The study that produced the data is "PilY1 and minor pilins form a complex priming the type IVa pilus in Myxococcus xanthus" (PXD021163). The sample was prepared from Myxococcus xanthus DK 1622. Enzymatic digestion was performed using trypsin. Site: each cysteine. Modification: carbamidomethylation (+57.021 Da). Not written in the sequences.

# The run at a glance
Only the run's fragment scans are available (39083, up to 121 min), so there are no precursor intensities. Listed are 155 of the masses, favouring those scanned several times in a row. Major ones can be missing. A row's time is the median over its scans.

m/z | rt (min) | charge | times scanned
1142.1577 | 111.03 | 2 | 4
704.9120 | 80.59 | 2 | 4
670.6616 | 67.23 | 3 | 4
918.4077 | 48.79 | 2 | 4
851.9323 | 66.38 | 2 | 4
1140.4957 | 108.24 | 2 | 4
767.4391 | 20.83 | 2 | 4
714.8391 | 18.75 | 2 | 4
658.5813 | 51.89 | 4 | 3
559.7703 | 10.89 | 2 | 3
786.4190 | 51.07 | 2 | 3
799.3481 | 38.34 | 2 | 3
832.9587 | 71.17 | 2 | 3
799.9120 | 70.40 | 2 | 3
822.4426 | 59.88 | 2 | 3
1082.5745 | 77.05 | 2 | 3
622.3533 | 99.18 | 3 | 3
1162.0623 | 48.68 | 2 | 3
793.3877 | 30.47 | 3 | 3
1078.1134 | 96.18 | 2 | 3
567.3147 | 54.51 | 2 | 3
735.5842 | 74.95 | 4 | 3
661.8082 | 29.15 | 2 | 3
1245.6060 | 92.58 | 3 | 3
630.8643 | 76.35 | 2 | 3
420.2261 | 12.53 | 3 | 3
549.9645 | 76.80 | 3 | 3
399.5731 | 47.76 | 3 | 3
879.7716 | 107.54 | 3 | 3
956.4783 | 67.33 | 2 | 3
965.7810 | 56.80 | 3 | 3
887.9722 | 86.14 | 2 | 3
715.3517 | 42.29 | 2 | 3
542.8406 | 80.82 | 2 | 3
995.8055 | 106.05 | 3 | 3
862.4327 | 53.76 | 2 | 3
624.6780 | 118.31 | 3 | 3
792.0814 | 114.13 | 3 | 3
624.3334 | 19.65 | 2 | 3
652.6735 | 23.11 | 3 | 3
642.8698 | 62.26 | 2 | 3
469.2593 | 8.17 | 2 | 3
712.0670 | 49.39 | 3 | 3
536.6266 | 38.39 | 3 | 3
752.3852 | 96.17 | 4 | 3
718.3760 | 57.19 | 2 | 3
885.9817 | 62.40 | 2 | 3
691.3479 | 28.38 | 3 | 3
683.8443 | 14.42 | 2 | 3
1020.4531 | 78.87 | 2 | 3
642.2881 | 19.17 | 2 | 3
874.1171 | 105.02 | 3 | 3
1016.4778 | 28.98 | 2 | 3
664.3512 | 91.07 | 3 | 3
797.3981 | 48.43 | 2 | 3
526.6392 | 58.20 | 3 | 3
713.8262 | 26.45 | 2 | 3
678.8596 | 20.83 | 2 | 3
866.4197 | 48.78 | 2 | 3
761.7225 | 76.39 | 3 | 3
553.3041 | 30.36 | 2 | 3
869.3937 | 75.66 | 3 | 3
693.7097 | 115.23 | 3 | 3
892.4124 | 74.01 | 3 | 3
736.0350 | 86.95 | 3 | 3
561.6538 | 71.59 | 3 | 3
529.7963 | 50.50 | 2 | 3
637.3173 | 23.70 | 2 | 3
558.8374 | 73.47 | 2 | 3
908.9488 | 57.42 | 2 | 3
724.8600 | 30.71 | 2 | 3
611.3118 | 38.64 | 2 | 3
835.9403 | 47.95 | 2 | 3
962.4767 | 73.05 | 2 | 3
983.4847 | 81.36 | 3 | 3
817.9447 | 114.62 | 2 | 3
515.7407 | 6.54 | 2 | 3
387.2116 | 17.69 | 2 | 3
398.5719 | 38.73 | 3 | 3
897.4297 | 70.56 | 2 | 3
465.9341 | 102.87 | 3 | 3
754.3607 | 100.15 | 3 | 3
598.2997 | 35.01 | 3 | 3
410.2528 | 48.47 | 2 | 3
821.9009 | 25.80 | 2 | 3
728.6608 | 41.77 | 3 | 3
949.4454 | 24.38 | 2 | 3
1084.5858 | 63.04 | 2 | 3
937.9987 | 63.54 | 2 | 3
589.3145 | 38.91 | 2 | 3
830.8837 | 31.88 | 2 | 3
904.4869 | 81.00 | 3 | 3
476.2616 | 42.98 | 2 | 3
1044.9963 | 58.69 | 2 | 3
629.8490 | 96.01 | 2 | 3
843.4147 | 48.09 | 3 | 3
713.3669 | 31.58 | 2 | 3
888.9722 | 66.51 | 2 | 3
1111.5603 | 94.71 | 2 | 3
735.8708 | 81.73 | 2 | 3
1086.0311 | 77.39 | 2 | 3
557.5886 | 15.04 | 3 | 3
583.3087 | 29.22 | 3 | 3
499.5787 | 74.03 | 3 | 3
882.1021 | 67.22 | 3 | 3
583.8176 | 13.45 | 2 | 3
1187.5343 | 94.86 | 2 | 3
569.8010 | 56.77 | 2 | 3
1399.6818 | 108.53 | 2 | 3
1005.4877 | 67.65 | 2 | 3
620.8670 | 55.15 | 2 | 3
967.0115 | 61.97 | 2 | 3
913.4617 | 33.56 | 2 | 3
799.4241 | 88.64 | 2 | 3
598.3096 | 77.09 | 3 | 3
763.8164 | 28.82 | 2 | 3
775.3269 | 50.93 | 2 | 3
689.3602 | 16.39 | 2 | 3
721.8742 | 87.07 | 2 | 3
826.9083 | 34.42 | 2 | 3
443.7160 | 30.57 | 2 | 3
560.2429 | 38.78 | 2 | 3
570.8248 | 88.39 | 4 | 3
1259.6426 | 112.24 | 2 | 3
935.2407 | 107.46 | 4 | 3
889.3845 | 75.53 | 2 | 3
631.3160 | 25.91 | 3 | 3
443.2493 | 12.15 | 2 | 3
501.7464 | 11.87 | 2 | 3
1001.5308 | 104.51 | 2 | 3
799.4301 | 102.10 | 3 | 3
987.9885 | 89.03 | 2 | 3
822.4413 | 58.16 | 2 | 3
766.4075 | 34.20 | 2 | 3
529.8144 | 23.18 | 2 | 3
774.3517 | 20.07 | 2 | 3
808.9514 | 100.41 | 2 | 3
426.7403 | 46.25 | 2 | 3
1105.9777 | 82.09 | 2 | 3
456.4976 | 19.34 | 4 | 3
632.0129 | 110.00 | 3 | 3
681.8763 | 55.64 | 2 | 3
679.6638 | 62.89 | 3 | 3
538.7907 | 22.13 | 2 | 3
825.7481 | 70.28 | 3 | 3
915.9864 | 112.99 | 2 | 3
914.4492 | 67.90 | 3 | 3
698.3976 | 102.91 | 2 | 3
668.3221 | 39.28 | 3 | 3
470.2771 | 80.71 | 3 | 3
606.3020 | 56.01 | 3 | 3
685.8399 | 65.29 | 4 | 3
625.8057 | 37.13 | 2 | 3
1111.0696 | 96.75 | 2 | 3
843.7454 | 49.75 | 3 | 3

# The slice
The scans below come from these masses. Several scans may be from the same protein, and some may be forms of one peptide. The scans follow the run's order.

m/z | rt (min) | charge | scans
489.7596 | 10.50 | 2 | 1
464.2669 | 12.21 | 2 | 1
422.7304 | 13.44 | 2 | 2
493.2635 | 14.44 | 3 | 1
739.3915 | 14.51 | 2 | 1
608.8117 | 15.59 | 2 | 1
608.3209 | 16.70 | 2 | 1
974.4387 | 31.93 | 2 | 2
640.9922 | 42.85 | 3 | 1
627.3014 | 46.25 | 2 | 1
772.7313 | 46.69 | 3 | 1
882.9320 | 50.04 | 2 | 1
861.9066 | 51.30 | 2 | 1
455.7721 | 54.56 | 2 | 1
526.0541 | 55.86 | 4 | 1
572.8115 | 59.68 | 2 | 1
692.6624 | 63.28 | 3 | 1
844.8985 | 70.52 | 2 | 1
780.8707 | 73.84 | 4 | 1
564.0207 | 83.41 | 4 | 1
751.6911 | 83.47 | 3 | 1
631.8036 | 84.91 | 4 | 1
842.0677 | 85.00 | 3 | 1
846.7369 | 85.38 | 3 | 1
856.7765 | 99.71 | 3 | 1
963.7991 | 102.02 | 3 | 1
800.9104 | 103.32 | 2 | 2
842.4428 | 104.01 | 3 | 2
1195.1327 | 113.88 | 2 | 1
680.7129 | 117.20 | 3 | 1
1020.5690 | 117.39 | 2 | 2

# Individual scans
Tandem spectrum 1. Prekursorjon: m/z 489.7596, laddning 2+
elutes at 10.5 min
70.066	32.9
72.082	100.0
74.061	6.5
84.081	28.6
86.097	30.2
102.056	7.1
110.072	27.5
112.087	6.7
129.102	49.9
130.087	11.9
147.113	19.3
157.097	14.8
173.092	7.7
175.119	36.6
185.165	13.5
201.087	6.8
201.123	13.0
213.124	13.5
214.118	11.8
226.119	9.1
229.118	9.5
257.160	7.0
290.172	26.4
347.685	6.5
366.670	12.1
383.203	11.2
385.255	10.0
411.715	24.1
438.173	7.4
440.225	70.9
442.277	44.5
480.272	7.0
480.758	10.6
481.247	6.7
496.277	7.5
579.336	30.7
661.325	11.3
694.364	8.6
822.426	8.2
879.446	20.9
Labelled peaks:
175.119  y1 +R
385.255  y3 +PL
442.277  y4 +G
579.336  y5 +H
290.172  y5²⁺
694.364  y6 +D
347.685  y6²⁺
383.203  y7²⁺ +A
822.426  y8 +G
411.715  y8²⁺
879.446  y9 +G
440.225  y9²⁺
157.097  b2 +VG
214.118  b3 +G
129.102  a2
480.758  precursor-H2O²⁺
481.247  precursor-NH3²⁺
70.066  immonium P
72.082  immonium V
86.097  immonium L/I
110.072  immonium H
112.087  immonium R-NH3
Sequence: VGGADHGPLR - 99%

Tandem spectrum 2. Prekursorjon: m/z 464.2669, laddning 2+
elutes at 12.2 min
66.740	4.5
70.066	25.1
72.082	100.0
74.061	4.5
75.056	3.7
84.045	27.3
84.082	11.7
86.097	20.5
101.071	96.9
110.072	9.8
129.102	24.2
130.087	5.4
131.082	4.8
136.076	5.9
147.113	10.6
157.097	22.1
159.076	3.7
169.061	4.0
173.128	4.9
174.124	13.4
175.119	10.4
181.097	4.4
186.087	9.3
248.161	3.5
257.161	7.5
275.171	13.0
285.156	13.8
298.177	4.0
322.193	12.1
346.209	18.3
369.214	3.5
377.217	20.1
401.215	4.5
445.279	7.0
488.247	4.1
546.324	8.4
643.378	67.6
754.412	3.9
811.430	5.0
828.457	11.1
Labelled peaks:
147.113  y1 +K
275.171  y3 +GA
346.209  y4 +A
445.279  y5 +V
546.324  y6 +T
643.378  y7 +P
322.193  y7²⁺
828.457  y9 +GQ
157.097  b2 +VG
285.156  b3 +Q
130.087  y1-NH3
754.412  y8-NH3
377.217  y8-H2O²⁺
811.430  y9-NH3
129.102  a2
257.161  a3
186.087  internal GQ
298.177  internal PTV
369.214  internal PTVA
70.066  immonium P
72.082  immonium V
74.061  immonium T
84.045  immonium Q-NH3
84.082  immonium K-NH3
101.071  immonium Q
Sequence: VGQPTVAGAK - 99%

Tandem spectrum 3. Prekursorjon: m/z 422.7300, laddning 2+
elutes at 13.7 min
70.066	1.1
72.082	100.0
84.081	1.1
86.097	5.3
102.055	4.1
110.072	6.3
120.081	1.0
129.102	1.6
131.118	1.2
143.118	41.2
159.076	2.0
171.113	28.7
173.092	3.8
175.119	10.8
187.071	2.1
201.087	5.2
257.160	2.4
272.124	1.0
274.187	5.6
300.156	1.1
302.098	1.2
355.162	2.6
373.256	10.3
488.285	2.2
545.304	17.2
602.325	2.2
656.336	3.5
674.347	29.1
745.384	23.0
Labelled peaks:
175.119  y1 +R
274.187  y2 +V
373.256  y3 +V
488.285  y4 +D
545.304  y5 +G
674.347  y6 +E
745.384  y7 +A
171.113  b2 +VA
300.156  b3 +E
257.160  y2-NH3
656.336  y6-H2O
143.118  a2
159.076  internal EG-CO
173.092  internal AE-CO
187.071  internal EG
201.087  internal AE
272.124  internal GDV
302.098  internal EGD
72.082  immonium V
102.055  immonium E
Sequence: VAEGDVVR - 99%

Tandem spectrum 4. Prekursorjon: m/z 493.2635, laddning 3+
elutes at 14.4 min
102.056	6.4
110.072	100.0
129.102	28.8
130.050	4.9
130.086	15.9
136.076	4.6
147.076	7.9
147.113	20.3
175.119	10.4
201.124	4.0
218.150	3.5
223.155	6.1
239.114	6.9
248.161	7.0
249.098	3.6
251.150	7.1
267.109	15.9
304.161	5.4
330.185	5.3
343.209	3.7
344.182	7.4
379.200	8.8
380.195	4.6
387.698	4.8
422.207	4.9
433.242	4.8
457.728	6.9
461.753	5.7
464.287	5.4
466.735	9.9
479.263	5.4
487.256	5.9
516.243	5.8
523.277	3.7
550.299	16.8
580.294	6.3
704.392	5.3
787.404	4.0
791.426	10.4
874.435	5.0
Labelled peaks:
147.113  y1 +K
248.161  y2 +T
433.242  y4 +NA
704.392  y7 +SAI
791.426  y8 +S
267.109  b2 +HE
380.195  b3 +L
479.263  b4 +V
550.299  b5 +A
344.182  b6²⁺ +H
387.698  b7²⁺ +S
466.735  b9²⁺ +SA
523.277  b10²⁺ +I
580.294  b11²⁺ +N
129.102  y1-H2O
130.086  y1-NH3
249.098  b2-H2O
422.207  b8-H2O²⁺
457.728  b9-H2O²⁺
239.114  a2
487.256  precursor-H2O³⁺
102.056  immonium E
110.072  immonium H
Sequence: HELVAHSSAINATK - 99%

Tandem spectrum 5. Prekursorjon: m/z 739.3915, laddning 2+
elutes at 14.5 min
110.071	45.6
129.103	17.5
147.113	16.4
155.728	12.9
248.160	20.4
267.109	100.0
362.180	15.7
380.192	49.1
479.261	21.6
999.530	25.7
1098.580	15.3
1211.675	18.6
Same neutral mass as scan 4, at another charge and at about the same time. The peaks in common include scan 4's b2, b3, b4, y1 and y2.
Labelled peaks:
147.113  y1 +K
248.160  y2 +T
999.530  y10
1098.580  y11 +V
1211.675  y12 +L
267.109  b2 +HE
380.192  b3 +L
479.261  b4 +V
129.103  y1-H2O
362.180  b3-H2O
110.071  immonium H
Sequence: HELVAHSSAINATK - 90%

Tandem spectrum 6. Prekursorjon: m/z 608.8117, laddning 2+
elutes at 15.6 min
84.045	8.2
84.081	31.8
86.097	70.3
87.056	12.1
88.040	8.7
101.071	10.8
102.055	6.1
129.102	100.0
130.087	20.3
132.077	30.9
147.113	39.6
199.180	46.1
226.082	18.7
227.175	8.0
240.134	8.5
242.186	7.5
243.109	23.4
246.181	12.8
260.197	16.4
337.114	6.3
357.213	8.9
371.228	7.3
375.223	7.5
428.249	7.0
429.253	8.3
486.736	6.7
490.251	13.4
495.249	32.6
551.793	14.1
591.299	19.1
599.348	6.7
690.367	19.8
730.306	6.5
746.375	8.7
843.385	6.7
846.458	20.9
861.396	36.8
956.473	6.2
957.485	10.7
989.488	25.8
Labelled peaks:
147.113  y1 +K
246.181  y2 +V
375.223  y3 +E
490.251  y4 +N[+0.9840]
591.299  y5 +T
690.367  y6 +V
846.458  y8 +GV
551.793  y10²⁺ +QQ
243.109  b2 +NQ
129.102  y1-H2O
130.087  y1-NH3
357.213  y3-H2O
957.485  y9-NH3
226.082  b2-NH3
87.056  a1
84.045  immonium E-H2O
84.081  immonium K-NH3
101.071  immonium Q
102.055  immonium E
Sequence: NQQGVVTN[+0.9840]EVK - 99%

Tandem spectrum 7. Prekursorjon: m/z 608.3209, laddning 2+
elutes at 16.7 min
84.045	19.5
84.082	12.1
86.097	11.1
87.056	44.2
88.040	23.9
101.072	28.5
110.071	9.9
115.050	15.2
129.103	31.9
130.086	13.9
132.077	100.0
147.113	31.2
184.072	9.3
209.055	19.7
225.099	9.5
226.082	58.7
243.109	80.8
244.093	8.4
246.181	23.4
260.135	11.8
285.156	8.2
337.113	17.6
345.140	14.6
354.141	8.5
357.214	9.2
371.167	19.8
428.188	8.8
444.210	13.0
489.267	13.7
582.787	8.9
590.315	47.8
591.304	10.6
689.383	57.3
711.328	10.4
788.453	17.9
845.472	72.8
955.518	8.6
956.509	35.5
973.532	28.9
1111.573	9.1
Relative to scan 6, the neutral mass is about 0.98 Da lighter. Shared peaks include that scan's b2, y1 and y2. Moved by the same mass: that scan's y4 to 489.267, y5 to 590.315, y6 to 689.383, y8 to 845.472.
Labelled peaks:
147.113  y1 +K
246.181  y2 +V
489.267  y4 +NE
590.315  y5 +T
689.383  y6 +V
788.453  y7 +V
845.472  y8 +G
973.532  y9 +Q
243.109  b2 +NQ
371.167  b3 +Q
428.188  b4 +G
129.103  y1-H2O
130.086  y1-NH3
357.214  y3-H2O
955.518  y9-H2O
956.509  y9-NH3
225.099  b2-H2O
226.082  b2-NH3
354.141  b3-NH3
87.056  a1
244.093  internal NE
285.156  internal QGV
345.140  internal TNE
444.210  internal VTNE
84.045  immonium E-H2O
84.082  immonium K-NH3
101.072  immonium Q
Sequence: NQQGVVTNEVK - 99%

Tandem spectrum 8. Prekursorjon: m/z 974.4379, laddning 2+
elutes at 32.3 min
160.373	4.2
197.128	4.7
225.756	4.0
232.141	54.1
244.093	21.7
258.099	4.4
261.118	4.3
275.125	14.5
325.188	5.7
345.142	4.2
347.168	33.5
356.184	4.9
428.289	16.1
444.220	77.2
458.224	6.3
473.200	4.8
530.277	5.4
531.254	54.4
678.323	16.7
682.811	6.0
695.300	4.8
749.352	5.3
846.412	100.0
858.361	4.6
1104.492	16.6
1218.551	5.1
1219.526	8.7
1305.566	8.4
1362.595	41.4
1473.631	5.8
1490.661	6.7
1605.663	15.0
Labelled peaks:
232.141  y2 +GR
347.168  y3 +N[+0.9840]
444.220  y4 +P
531.254  y5 +S
678.323  y6 +F
749.352  y7 +A
846.412  y8 +P
1104.492  y10 +EE
1218.551  y11 +N
1305.566  y12 +S
1362.595  y13 +G
1490.661  y14 +Q
1605.663  y15 +D
458.224  b4
1473.631  y14-NH3
858.361  y16-H2O²⁺
197.128  b2-H2O
325.188  b3-H2O
244.093  internal QD
345.142  internal TQD
473.200  internal TQDQ
Sequence: LTQDQGSNEEPAFSPN[+0.9840]GR - 99%

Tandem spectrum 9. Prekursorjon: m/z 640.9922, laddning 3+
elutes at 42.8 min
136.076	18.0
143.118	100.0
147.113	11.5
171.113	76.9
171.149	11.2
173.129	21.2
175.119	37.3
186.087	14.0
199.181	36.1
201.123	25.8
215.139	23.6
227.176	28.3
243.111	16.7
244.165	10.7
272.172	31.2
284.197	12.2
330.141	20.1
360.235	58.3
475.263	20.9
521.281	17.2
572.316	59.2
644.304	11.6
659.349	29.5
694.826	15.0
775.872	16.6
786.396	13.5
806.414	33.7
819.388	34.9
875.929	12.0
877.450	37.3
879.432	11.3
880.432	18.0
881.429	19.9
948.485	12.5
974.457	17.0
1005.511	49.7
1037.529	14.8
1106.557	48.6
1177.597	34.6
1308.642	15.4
Labelled peaks:
175.119  y1 +R
360.235  y3 +GK
475.263  y4 +D
572.316  y5 +P
659.349  y6 +S
806.414  y7 +F
877.450  y8 +A
948.485  y9 +A
1005.511  y10 +G
1106.557  y11 +T
1177.597  y12 +A
1308.642  y13 +M
775.872  y16²⁺ +GGQ
819.388  y17²⁺ +S
875.929  y18²⁺ +I
171.113  b2 +AV
284.197  b3 +I
143.118  a2
173.129  internal IS-CO
186.087  internal GQ
201.123  internal IS
243.111  internal GGQ
330.141  internal SGGQ
Sequence: AVISGGQMATGAAFSPDGKR - 99%

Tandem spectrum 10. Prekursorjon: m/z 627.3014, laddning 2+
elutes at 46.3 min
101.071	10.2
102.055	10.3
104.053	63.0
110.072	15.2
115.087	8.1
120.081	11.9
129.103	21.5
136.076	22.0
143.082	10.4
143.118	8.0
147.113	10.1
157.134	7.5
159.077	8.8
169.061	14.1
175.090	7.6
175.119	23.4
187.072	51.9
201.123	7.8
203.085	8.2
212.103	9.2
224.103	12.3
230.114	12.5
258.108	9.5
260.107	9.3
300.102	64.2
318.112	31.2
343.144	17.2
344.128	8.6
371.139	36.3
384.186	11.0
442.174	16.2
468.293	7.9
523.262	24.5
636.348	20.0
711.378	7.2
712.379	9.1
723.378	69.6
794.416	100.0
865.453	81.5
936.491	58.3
Labelled peaks:
175.119  y1 +R
523.262  y4 +NFS
636.348  y5 +I
723.378  y6 +S
794.416  y7 +A
865.453  y8 +A
936.491  y9 +A
187.072  b2 +EG
318.112  b3 +M
169.061  b2-H2O
300.102  b3-H2O
371.139  b4-H2O
442.174  b5-H2O
102.055  a1
159.077  a2
115.087  internal AA-CO
143.082  internal AA
175.090  internal MA-CO
201.123  internal SI
203.085  internal MA
212.103  internal AAS-H2O
230.114  internal AAS
260.107  internal GMA
104.053  immonium M
120.081  immonium F
Sequence: EGMAAASINFSR - 99%

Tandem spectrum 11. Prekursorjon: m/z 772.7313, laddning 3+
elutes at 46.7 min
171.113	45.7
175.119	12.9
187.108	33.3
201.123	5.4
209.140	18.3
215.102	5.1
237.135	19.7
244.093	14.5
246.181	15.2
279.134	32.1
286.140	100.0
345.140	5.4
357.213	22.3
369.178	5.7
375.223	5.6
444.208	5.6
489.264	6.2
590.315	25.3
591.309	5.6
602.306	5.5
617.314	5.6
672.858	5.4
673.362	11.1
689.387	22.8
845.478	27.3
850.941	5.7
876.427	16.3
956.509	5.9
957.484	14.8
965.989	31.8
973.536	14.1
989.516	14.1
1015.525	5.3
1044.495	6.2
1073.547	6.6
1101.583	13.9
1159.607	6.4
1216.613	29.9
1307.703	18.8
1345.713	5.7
Labelled peaks:
246.181  y2 +VK
375.223  y3 +E
489.264  y4 +N
590.315  y5 +T
689.387  y6 +V
845.478  y8 +GV
973.536  y9 +Q
1101.583  y10 +Q
1216.613  y11 +N[+0.9840]
672.858  y12²⁺ +K
850.941  y15²⁺ +ENL
965.989  y17²⁺ +TE
1015.525  y18²⁺ +V
171.113  b2 +GL
286.140  b3 +D
357.213  y3-H2O
956.509  y9-NH3
957.484  y17-NH3²⁺
187.108  internal DV-CO
201.123  internal VT
215.102  internal DV
244.093  internal EN
345.140  internal TNE
444.208  internal VTNE
673.362  y12²⁺ 13C
Sequence: GLDVTEENLKN[+0.9840]QQGVVTNEVK with an M+1 precursor - 80%; alternatively GLDVTEENLKNQ[+0.9840]QGVVTNEVK with an M+1 precursor - 10%

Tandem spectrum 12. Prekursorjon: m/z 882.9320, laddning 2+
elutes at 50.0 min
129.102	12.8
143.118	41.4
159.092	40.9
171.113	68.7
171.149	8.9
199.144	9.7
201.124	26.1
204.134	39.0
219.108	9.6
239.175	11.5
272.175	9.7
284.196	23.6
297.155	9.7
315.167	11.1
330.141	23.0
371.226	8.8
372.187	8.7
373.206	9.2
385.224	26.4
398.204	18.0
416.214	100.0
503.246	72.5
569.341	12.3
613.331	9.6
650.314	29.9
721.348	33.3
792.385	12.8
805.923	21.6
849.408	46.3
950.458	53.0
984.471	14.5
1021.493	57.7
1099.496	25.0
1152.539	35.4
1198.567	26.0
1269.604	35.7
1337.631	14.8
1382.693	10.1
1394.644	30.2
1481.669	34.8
Against scan 9, the neutral mass is about 156.11 Da lighter. Shared peaks include scan 9's b2 and b3. Moved by the same mass: that scan's y3 to 204.134 (y2 here), y5 to 416.214 (y4 here), y6 to 503.246 (y5 here), y7 to 650.314 (y6 here), y8 to 721.348 (y7 here).
Labelled peaks:
204.134  y2 +GK
416.214  y4 +PD
503.246  y5 +S
650.314  y6 +F
721.348  y7 +A
792.385  y8 +A
849.408  y9 +G
950.458  y10 +T
1021.493  y11 +A
1152.539  y12 +M
1394.644  y15 +GGQ
1481.669  y16 +S
171.113  b2 +AV
284.196  b3 +I
371.226  b4 +S
613.331  b7 +GGQ
129.102  y1-H2O
398.204  y4-H2O
143.118  a2
201.124  internal IS
315.167  internal ISGG
330.141  internal SGGQ
Sequence: AVISGGQMATGAAFSPDGK - 99%

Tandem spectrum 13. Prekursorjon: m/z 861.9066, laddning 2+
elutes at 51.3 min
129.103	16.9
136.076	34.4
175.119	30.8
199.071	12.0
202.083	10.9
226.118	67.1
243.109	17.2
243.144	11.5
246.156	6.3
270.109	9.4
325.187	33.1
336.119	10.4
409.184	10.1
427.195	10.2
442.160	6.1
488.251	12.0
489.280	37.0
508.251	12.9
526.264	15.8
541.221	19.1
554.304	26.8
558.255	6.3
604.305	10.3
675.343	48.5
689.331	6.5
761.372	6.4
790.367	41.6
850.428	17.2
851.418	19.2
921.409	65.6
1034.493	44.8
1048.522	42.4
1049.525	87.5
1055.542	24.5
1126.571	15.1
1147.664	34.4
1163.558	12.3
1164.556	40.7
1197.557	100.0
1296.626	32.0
Labelled peaks:
175.119  y1 +R
489.280  y5
604.305  y6 +D
675.343  y7 +A
790.367  y8 +N[+0.9840]
921.409  y9 +M
1034.493  y10 +I
1197.557  y11 +Y
1296.626  y12 +V
761.372  y14²⁺ +PQ
202.083  b3 +GGS
427.195  b5 +PQ
526.264  b6 +V
689.331  b7 +Y
409.184  b5-H2O
508.251  b6-H2O
226.118  internal PQ
325.187  internal PQV
488.251  internal PQVY
136.076  immonium Y
Sequence: GGSPQVYIMN[+0.9840]ADGTGVR - 99%

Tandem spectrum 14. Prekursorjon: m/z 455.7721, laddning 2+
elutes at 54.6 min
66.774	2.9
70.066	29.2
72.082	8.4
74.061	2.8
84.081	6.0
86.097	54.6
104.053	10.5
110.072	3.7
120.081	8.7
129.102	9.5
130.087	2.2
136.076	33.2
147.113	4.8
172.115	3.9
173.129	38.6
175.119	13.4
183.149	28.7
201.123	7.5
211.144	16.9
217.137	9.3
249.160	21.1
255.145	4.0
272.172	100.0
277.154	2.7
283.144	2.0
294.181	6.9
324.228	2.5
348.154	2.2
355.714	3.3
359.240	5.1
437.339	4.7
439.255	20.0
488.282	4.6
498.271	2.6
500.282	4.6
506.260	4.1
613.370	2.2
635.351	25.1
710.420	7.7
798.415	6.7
Labelled peaks:
175.119  y1 +R
272.172  y2 +P
500.282  y4 +LD
613.370  y5 +I
710.420  y6 +P
355.714  y6²⁺
201.123  b2 +SL
255.145  y2-NH3
173.129  a2
183.149  internal LP-CO
211.144  internal LP
324.228  internal LPI
439.255  internal PILD
70.066  immonium P
86.097  immonium L/I
Sequence: SLPILDPR - 99%
Likely interfering peptide: LYFEAIR [z=2] - b2 277.154, y3 359.240, y4 488.282, y5 635.351, y6 798.415

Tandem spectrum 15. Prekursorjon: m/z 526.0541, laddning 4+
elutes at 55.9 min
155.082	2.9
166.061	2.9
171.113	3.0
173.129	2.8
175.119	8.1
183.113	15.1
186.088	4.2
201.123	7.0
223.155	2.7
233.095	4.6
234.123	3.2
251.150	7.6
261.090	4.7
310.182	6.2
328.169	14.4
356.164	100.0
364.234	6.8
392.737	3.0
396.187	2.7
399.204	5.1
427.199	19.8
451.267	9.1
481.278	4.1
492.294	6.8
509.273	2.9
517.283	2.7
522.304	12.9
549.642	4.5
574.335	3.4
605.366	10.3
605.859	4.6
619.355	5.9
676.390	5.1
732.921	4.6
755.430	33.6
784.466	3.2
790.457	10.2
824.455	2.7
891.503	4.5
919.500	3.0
Labelled peaks:
175.119  y1 +R
451.267  y3 +YL
522.304  y4 +A
619.355  y5 +P
310.182  y5²⁺
755.430  y14²⁺
549.642  y15³⁺ +H
790.457  b15²⁺
574.335  b5-H2O
732.921  b14-H2O²⁺
201.123  a2
364.234  internal LLH
Sequence: EVLLHPATRPLPTGPAYLR - 90%

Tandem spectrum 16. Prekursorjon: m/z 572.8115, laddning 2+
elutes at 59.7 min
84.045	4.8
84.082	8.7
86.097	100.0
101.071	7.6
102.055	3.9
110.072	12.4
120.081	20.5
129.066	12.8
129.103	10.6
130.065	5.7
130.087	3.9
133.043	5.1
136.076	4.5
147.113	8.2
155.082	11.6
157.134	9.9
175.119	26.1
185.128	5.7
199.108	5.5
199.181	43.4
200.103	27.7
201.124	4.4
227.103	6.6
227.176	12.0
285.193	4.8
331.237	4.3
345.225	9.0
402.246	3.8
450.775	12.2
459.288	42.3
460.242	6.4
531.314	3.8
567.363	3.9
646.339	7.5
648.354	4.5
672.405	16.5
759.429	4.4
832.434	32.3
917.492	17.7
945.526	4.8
Labelled peaks:
175.119  y1 +R
345.225  y3 +VA
672.405  y6 +VLD
832.434  y7 +C
945.526  y8 +L
129.066  b2 +GA
200.103  b3 +A
101.071  a2
157.134  internal AL-CO
185.128  internal AL
86.097  immonium L/I
133.043  immonium C(cam)
Sequence: GAALCVLDVAR - 99%
Likely interfering peptide: LLSAIDAELAK [z=2] - y1 147.113, b2 227.176, y3 331.237, y5 531.314, y6 646.339, y7 759.429, y9 917.492

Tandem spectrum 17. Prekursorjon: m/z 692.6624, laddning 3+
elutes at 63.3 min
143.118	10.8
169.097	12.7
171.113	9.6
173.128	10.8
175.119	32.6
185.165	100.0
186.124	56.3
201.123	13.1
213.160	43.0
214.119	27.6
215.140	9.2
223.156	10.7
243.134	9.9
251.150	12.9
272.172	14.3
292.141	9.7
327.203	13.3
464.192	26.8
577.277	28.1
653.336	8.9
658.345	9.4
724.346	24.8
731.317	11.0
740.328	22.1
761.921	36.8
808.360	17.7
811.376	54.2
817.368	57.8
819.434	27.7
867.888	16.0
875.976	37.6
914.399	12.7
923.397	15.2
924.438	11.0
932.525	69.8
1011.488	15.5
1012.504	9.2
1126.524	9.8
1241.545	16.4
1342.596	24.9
Labelled peaks:
175.119  y1 +R
464.192  y3 +CE
577.277  y4 +L
724.346  y5 +F
811.376  y6 +S
1011.488  y8 +SL
1126.524  y9 +D
1241.545  y10 +D
1342.596  y11 +T
740.328  y12²⁺ +H
817.368  y14²⁺ +PG
867.888  y15²⁺ +T
213.160  b2 +VL
808.360  y14-H2O²⁺
185.165  a2
173.128  internal SL-CO
201.123  internal SL
215.140  internal LE-CO
243.134  internal LE
292.141  internal PGH
Sequence: VLETPGHTDDSLSFLCER - 99%

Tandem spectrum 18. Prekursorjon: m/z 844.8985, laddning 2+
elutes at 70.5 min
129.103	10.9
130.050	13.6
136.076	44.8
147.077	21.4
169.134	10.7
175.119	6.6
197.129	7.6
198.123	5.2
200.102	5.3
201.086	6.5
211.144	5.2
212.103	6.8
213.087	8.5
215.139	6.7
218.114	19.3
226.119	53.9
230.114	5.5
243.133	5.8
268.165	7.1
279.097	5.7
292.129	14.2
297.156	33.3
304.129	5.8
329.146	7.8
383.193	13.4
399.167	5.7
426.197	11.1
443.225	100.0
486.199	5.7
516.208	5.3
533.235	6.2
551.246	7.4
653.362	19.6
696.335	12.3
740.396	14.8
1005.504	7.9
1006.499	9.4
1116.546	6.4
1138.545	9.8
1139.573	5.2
Labelled peaks:
147.077  y1 +Q
218.114  y2 +A
443.225  y4 +PQ
653.362  y6 +PL
740.396  y7 +S
1138.545  y10 +PDW
551.246  b5
130.050  y1-NH3
200.102  y2-H2O
201.086  y2-NH3
329.146  y3-NH3
426.197  y4-NH3
304.129  b3-H2O
533.235  b5-H2O
198.123  internal PQ-CO
211.144  internal PL
212.103  internal QT-H2O
213.087  internal PD
226.119  internal PQ
230.114  internal QT
292.129  internal YQ
297.156  internal PQA
399.167  internal PDW
486.199  internal PDWS
696.335  internal PDWSPL
136.076  immonium Y
Sequence: GTYQTPDWSPLPQAQ - 90%

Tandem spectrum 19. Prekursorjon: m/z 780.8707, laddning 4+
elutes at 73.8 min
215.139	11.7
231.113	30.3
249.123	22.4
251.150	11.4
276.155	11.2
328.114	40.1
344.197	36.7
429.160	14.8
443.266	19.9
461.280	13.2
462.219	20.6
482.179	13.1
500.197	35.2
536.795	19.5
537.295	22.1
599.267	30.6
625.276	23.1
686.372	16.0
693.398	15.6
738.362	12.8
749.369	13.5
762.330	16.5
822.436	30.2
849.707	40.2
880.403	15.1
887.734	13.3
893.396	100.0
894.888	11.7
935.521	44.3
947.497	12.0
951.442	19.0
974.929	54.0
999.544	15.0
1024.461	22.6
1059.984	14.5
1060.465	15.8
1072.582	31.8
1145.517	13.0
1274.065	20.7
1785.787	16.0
Labelled peaks:
276.155  y2 +EK
462.219  y4 +GE
749.369  y7 +STV
880.403  y8 +M
951.442  y9 +A
1145.517  y11 +GH
1785.787  y17
893.396  y17²⁺
974.929  y18²⁺ +Y
1024.461  y19²⁺ +V
1059.984  y20²⁺ +A
1274.065  y24²⁺
849.707  y24³⁺
461.280  b4
443.266  b4-H2O
215.139  internal TL
231.113  internal FT-H2O
249.123  internal FT
328.114  internal PDD
429.160  internal PDDT
500.197  internal PDDTA
599.267  internal PDDTAV
Sequence: VLFTLPDDTAVYPGHDYAGHAMSTVGEEK - 90%

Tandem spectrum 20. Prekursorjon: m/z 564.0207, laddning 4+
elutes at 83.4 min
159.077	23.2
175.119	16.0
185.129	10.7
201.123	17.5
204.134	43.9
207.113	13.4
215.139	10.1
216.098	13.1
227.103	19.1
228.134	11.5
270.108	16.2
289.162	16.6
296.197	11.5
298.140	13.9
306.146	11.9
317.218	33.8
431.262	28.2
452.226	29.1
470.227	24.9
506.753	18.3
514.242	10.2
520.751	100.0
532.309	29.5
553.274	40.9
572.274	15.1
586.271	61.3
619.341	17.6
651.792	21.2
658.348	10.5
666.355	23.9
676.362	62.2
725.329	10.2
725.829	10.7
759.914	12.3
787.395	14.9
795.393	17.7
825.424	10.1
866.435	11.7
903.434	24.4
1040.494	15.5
Labelled peaks:
204.134  y2 +GK
317.218  y3 +L
431.262  y4 +N
532.309  y5 +T
619.341  y6 +S
676.362  y7 +G
159.077  b2 +TG
306.146  b3 +F
514.242  b5 +AH
903.434  b8 +LFE
452.226  b8²⁺
1040.494  b9 +H
520.751  b9²⁺
586.271  b10²⁺ +M
651.792  b11²⁺ +M
725.329  b12²⁺ +F
658.348  y7-H2O
787.395  y8-NH3
216.098  internal TN
228.134  internal NL
725.829  b12²⁺ 13C
Sequence: TGFAHLFEHMMFQGSTNLGK - 99%
Likely interfering peptide: LSLEPGDLAELTYGGR [z=3] - y1 175.119, b2 201.123, y3 289.162, y5 553.274, y6 666.355, y8 866.435

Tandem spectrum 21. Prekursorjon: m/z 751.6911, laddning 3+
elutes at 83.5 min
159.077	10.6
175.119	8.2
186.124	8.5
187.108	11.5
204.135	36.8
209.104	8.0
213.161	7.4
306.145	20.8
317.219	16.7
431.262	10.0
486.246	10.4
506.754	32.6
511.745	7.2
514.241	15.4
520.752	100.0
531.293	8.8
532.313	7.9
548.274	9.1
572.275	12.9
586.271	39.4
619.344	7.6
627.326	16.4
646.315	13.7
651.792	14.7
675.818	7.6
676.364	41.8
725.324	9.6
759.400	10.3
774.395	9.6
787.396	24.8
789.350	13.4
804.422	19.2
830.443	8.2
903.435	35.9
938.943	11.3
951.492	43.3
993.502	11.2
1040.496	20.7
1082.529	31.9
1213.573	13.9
Same neutral mass as scan 20, in a different charge state and at about the same time. Recurring here: scan 20's b11²⁺, b12²⁺, y2, y3, y4, y5, y6 and y7.
Labelled peaks:
204.135  y2 +GK
317.219  y3 +L
431.262  y4 +N
532.313  y5 +T
619.344  y6 +S
676.364  y7 +G
804.422  y8 +Q
951.492  y9 +F
1082.529  y10 +M
1213.573  y11 +M
675.818  y12²⁺ +H
938.943  y16²⁺
159.077  b2 +TG
306.145  b3 +F
514.241  b5 +AH
627.326  b6 +L
774.395  b7 +F
903.435  b8 +E
1040.496  b9 +H
520.752  b9²⁺
586.271  b10²⁺ +M
651.792  b11²⁺ +M
725.324  b12²⁺ +F
789.350  b13²⁺ +Q
186.124  y2-H2O
187.108  y2-NH3
787.396  y8-NH3
511.745  b9-H2O²⁺
486.246  a5
209.104  internal AH
Sequence: TGFAHLFEHMMFQGSTNLGK - 99%

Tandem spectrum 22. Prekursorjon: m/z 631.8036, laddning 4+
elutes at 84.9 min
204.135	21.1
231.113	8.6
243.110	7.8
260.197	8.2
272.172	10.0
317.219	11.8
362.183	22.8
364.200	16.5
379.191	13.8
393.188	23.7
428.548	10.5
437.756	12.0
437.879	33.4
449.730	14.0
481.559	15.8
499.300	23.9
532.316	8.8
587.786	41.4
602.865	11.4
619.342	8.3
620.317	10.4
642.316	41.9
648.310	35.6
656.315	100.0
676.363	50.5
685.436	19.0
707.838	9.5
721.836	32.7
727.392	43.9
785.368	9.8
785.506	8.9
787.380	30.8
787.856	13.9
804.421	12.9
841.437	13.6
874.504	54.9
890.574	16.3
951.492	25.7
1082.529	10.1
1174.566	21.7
Compared with scan 20, the neutral mass is about 271.13 Da heavier. Recurring here: scan 20's y2, y3, y6 and y7. Moved by the same mass, divided by the ion's charge: that scan's b5 to 785.368 (b7 here), b8 to 1174.566 (b10 here), b8²⁺ to 587.786 (b10²⁺ here), b9²⁺ to 656.315 (b11²⁺ here), b10²⁺ to 721.836 (b12²⁺ here).
Labelled peaks:
204.135  y2 +GK
317.219  y3 +L
619.342  y6 +STN
676.363  y7 +G
804.421  y8 +Q
951.492  y9 +F
1082.529  y10 +M
648.310  b6
785.368  b7 +H
393.188  b7²⁺
449.730  b8²⁺ +L
1174.566  b10 +FE
587.786  b10²⁺
656.315  b11²⁺ +H
437.879  b11³⁺
721.836  b12²⁺ +M
481.559  b12³⁺
620.317  a6
Sequence: DRTGFAHLFEHMMFQGSTNLGK - 99%

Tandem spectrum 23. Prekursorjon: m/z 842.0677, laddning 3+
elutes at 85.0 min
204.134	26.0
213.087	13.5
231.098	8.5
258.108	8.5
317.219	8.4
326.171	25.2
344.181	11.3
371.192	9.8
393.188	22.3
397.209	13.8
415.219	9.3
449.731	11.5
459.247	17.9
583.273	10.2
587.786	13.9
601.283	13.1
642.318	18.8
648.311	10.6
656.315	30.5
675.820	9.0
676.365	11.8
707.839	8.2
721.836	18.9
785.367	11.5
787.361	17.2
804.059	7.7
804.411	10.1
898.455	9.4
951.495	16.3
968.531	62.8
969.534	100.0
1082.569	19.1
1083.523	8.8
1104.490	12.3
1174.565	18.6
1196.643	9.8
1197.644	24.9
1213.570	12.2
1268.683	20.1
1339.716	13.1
The same neutral mass as scan 22, in a different charge state and at about the same time. Recurring here: that scan's b10, b10²⁺, b11²⁺, b12²⁺, y2, y3, y7 and y9.
Labelled peaks:
204.134  y2 +GK
317.219  y3 +L
676.365  y7
951.495  y9 +FQ
1213.570  y11 +MM
675.820  y12²⁺ +H
648.311  b6
785.367  b7 +H
393.188  b7²⁺
898.455  b8 +L
449.731  b8²⁺
1174.565  b10 +FE
587.786  b10²⁺
656.315  b11²⁺ +H
721.836  b12²⁺ +M
787.361  b13²⁺ +M
1104.490  b19²⁺
Sequence: DRTGFAHLFEHMMFQGSTNLGK - 99%
Likely interfering peptide: ETLAADIPLAIDHFR [z=2] - b2 231.098, b3 344.181, b4 415.219, y3 459.247, b6 601.283, y8 968.531, y10 1196.643

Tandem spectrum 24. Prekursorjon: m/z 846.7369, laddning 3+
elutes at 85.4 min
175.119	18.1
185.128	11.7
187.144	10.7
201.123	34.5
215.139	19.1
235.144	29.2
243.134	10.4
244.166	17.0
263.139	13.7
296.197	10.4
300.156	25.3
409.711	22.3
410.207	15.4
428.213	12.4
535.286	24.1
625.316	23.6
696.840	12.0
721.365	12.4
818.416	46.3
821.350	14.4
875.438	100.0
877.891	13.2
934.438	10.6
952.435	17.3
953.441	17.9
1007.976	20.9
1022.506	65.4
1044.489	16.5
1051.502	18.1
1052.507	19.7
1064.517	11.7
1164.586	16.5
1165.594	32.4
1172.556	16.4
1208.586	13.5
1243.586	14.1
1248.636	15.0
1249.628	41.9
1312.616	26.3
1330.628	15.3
Labelled peaks:
175.119  y1 +R
535.286  y5
721.365  y6 +W
818.416  y7 +P
409.711  y7²⁺
875.438  y8 +G
1022.506  y9 +F
1208.586  y10 +W
263.139  b2 +VY
1172.556  b10
1243.586  b11 +A
1330.628  b12 +S
1312.616  b12-H2O
235.144  a2
215.139  internal EL-CO
243.134  internal EL
Sequence: VYETATHELQASWFGPWSVSSR - 99%

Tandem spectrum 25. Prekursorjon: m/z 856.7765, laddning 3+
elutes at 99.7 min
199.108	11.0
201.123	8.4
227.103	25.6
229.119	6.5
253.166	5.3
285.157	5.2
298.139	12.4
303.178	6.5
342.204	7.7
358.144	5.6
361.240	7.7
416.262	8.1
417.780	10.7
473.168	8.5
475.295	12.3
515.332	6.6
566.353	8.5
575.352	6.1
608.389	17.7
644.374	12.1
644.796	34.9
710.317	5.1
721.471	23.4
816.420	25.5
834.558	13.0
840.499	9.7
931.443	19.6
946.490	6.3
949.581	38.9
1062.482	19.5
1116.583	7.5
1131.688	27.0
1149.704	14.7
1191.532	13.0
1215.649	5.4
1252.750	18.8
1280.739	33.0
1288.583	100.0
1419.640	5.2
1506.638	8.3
Labelled peaks:
303.178  y2 +QR
416.262  y3 +L
515.332  y4 +V
644.374  y5 +E
816.420  y7 +GD
931.443  y8 +D
1062.482  y9 +M
1191.532  y10 +E
1288.583  y11 +P
644.796  y11²⁺
1419.640  y12 +M
710.317  y12²⁺
608.389  b6
721.471  b7 +L
361.240  b7²⁺
834.558  b8 +L
417.780  b8²⁺
949.581  b9 +D
475.295  b9²⁺
1149.704  b11 +LS
575.352  b11²⁺
1280.739  b12 +M
253.166  b2-NH3
1131.688  b11-H2O
566.353  b11-H2O²⁺
1252.750  a12
199.108  internal PE-CO
201.123  internal LS
227.103  internal PE
229.119  internal LD
342.204  internal LLD
358.144  internal MPE
473.168  internal PEMD
Sequence: LRPAAVLLDLSMPEMDGDEVLQR - 99%

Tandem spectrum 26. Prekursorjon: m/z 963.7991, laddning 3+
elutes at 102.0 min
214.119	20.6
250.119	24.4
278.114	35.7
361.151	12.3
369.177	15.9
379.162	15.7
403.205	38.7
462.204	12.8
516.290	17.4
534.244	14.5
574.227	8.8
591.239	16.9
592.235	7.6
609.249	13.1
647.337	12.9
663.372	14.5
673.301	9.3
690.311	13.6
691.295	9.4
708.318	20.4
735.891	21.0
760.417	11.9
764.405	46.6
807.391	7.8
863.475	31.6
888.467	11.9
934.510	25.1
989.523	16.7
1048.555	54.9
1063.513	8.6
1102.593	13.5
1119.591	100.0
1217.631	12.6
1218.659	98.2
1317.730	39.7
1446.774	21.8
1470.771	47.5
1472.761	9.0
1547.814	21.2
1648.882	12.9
Labelled peaks: -
Sequence: unassigned

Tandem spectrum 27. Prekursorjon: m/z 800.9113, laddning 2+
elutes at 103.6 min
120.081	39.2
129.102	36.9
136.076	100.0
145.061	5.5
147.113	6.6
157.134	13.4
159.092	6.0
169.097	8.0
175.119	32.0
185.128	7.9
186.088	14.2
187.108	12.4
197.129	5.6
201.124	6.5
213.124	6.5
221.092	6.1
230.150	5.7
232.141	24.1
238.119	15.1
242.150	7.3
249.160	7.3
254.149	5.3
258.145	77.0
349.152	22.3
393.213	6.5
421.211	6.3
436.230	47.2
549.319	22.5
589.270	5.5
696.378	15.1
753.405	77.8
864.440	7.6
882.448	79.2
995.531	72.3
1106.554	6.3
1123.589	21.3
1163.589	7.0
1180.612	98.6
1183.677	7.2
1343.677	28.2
Labelled peaks:
175.119  y1 +R
232.141  y2 +G
436.230  y4 +GF
549.319  y5 +L
696.378  y6 +F
753.405  y7 +G
882.448  y8 +E
995.531  y9 +L
1123.589  y10 +Q
1180.612  y11 +G
1343.677  y12 +Y
145.061  b2 +SG
258.145  b3 +L
421.211  b4 +Y
864.440  y8-H2O
1106.554  y10-NH3
1163.589  y11-NH3
230.150  a3
393.213  a4
186.088  internal GQ
221.092  internal YG
242.150  internal QL
349.152  internal YGQ
120.081  immonium F
136.076  immonium Y
Sequence: SGLYGQLEGFLGFGR - 99%

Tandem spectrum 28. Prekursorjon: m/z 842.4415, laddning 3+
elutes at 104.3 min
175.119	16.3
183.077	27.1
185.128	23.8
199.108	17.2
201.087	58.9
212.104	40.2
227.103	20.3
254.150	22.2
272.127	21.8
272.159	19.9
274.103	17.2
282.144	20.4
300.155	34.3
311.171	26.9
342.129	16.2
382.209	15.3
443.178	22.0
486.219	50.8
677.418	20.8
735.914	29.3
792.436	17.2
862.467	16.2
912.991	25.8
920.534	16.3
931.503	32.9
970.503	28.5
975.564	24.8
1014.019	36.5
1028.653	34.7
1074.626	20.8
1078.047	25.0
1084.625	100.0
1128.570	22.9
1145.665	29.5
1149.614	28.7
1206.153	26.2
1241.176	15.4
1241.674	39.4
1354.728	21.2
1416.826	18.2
Labelled peaks: -
Sequence: no reliable match

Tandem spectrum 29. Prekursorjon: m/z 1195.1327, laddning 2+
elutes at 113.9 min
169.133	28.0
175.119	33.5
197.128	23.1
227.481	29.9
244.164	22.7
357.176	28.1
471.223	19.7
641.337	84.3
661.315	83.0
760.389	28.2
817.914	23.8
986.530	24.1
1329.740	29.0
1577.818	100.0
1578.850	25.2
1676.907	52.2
Labelled peaks:
244.164  y2 +PK
661.315  y7
760.389  y8 +V
1329.740  y13
1577.818  y15 +TF
1676.907  y16 +V
357.176  b4
Sequence: IAGDVGAEVTFTEILLVGGSESPK - 90%

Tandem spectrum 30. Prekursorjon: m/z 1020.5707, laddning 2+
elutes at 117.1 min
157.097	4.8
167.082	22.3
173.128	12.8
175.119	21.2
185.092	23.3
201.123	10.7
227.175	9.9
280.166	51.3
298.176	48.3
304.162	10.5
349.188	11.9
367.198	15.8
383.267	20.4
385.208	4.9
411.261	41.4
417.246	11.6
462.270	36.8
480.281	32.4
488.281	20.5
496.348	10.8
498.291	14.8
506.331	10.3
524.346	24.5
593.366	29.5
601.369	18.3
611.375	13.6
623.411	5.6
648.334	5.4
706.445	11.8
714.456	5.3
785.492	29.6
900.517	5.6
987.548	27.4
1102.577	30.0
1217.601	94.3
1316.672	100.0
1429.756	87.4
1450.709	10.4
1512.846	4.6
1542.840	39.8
Labelled peaks:
175.119  y1 +R
304.162  y2 +E
417.246  y3 +L
488.281  y4 +A
601.369  y5 +L
714.456  y6 +I
785.492  y7 +A
900.517  y8 +D
987.548  y9 +S
1102.577  y10 +D
1217.601  y11 +D
1316.672  y12 +V
1429.756  y13 +L
1542.840  y14 +L
201.123  b2 +SL
298.176  b3 +P
385.208  b4 +S
498.291  b5 +L
611.375  b6 +L
280.166  b3-H2O
367.198  b4-H2O
480.281  b5-H2O
593.366  b6-H2O
706.445  b7-H2O
173.128  a2
157.097  internal PS-CO
167.082  internal PS-H2O
185.092  internal PS
227.175  internal LL
411.261  internal LPSL
524.346  internal PSLLL
623.411  internal PSLLLV
Sequence: SLPSLLLVDDSDAILALER - 99%

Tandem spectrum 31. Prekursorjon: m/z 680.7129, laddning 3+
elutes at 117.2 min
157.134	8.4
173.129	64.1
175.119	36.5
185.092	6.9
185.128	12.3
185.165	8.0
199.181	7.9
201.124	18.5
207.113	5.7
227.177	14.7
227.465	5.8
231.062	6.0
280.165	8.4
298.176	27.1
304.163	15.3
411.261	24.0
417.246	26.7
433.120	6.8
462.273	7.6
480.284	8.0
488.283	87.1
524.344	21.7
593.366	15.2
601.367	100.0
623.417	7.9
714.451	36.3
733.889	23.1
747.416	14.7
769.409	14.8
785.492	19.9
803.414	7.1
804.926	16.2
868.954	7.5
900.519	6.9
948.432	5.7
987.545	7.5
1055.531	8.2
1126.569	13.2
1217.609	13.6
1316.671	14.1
Same neutral mass as scan 30, in a different charge state and at about the same time. Shared peaks include scan 30's y4, y5, y6, y7, y8, y9, y11 and y12.
Labelled peaks:
175.119  y1 +R
304.163  y2 +E
417.246  y3 +L
488.283  y4 +A
601.367  y5 +L
714.451  y6 +I
785.492  y7 +A
900.519  y8 +D
987.545  y9 +S
1217.609  y11 +DD
1316.671  y12 +V
201.124  b2 +SL
298.176  b3 +P
280.165  b3-H2O
480.284  b5-H2O
593.366  b6-H2O
173.129  a2
157.134  internal AI-CO
185.092  internal PS
185.128  internal AI
199.181  internal LL-CO
227.177  internal LL
231.062  internal DD
411.261  internal LPSL
433.120  internal DDSD
524.344  internal PSLLL
623.417  internal PSLLLV
Sequence: SLPSLLLVDDSDAILALER - 98%

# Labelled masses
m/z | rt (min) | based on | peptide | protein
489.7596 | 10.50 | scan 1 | VGGADHGPLR | Response regulator/chemotaxis protein CheW (Q1CZK6)
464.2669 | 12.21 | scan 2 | VGQPTVAGAK | rplU
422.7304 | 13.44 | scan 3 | VAEGDVVR | rplU
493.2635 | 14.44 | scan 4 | HELVAHSSAINATK | WD domain G-beta repeat protein (Q1D5U9)
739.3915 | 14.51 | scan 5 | HELVAHSSAINATK | WD domain G-beta repeat protein (Q1D5U9)
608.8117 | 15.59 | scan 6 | NQQGVVTN[+0.9840]EVK | Peptidase, M16 (Pitrilysin) family (Q1DBU8)
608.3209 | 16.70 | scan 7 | NQQGVVTNEVK | Peptidase, M16 (Pitrilysin) family (Q1DBU8)
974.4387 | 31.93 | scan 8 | LTQDQGSNEEPAFSPN[+0.9840]GR | tolB
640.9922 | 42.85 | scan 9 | AVISGGQMATGAAFSPDGKR | tolB
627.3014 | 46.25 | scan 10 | EGMAAASINFSR | tolB
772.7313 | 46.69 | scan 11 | GLDVTEENLKN[+0.9840]QQGVVTNEVK with an M+1 precursor (uncertain) | Peptidase, M16 (Pitrilysin) family (Q1DBU8)
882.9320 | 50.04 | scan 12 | AVISGGQMATGAAFSPDGK | tolB
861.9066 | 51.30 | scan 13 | GGSPQVYIMN[+0.9840]ADGTGVR | tolB
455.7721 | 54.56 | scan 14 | SLPILDPR | Response regulator/chemotaxis protein CheW (Q1CZK6)
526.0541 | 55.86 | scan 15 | EVLLHPATRPLPTGPAYLR | Response regulator/chemotaxis protein CheW (Q1CZK6)
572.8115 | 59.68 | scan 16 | GAALCVLDVAR | Response regulator/chemotaxis protein CheW (Q1CZK6)
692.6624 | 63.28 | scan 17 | VLETPGHTDDSLSFLCER | Metallo-beta-lactamase family protein (Q1DFW1)
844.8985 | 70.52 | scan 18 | GTYQTPDWSPLPQAQ | tolB
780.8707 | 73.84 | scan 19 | VLFTLPDDTAVYPGHDYAGHAMSTVGEEK | Metallo-beta-lactamase family protein (Q1DFW1)
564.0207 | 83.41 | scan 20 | TGFAHLFEHMMFQGSTNLGK | Peptidase, M16 (Pitrilysin) family (Q1DBU8)
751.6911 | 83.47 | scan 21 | TGFAHLFEHMMFQGSTNLGK | Peptidase, M16 (Pitrilysin) family (Q1DBU8)
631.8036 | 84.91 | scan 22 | DRTGFAHLFEHMMFQGSTNLGK | Peptidase, M16 (Pitrilysin) family (Q1DBU8)
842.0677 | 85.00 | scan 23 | DRTGFAHLFEHMMFQGSTNLGK | Peptidase, M16 (Pitrilysin) family (Q1DBU8)
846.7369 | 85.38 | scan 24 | VYETATHELQASWFGPWSVSSR | WD domain G-beta repeat protein (Q1D5U9)
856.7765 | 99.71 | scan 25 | LRPAAVLLDLSMPEMDGDEVLQR | Response regulator/chemotaxis protein CheW (Q1CZK6)
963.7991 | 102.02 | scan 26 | not assigned | -
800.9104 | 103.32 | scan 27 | SGLYGQLEGFLGFGR | Peptidase, M16 (Pitrilysin) family (Q1DBU8)
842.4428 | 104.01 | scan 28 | not assigned | -
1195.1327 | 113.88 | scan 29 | IAGDVGAEVTFTEILLVGGSESPK | rplU
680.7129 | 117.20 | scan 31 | SLPSLLLVDDSDAILALER | Response regulator/chemotaxis protein CheW (Q1CZK6)
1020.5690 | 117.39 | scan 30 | SLPSLLLVDDSDAILALER | Response regulator/chemotaxis protein CheW (Q1CZK6)

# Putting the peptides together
- Scans 1, 14, 15, 16, 25, 30 and 31: 6 peptides of Response regulator/chemotaxis protein CheW (MXAN_6032, Q1CZK6). These scans cover residues 2-20, 45-67, 151-169, 176-186, 235-244 and 257-264 of its 288 residues.
- Scans 2, 3 and 29: 3 peptides of Large ribosomal subunit protein bL21 (rplU, Q1DC97). These scans cover residues 14-21 and 25-58 of its 102 residues.
- Scans 4, 5 and 24: 2 peptides of WD domain G-beta repeat protein (MXAN_3792, Q1D5U9). These scans cover residues 394-415 and 498-511 of its 799 residues.
- Scans 6, 7, 11, 20, 21, 22, 23 and 27: 5 peptides of Peptidase, M16 (Pitrilysin) family (MXAN_1623, Q1DBU8). These scans cover residues 87-108, 155-175 and 401-415 of its 478 residues.
- Scans 8, 9, 10, 12, 13 and 18: 6 peptides of Tol-Pal system protein TolB (tolB, Q1D0D0). These scans cover residues 82-93, 233-252, 305-321, 368-385 and 417-431 of its 431 residues.
- Scans 17 and 19: 2 peptides of Metallo-beta-lactamase family protein (MXAN_0179, Q1DFW1). These scans cover residues 106-123 and 156-184 of its 234 residues.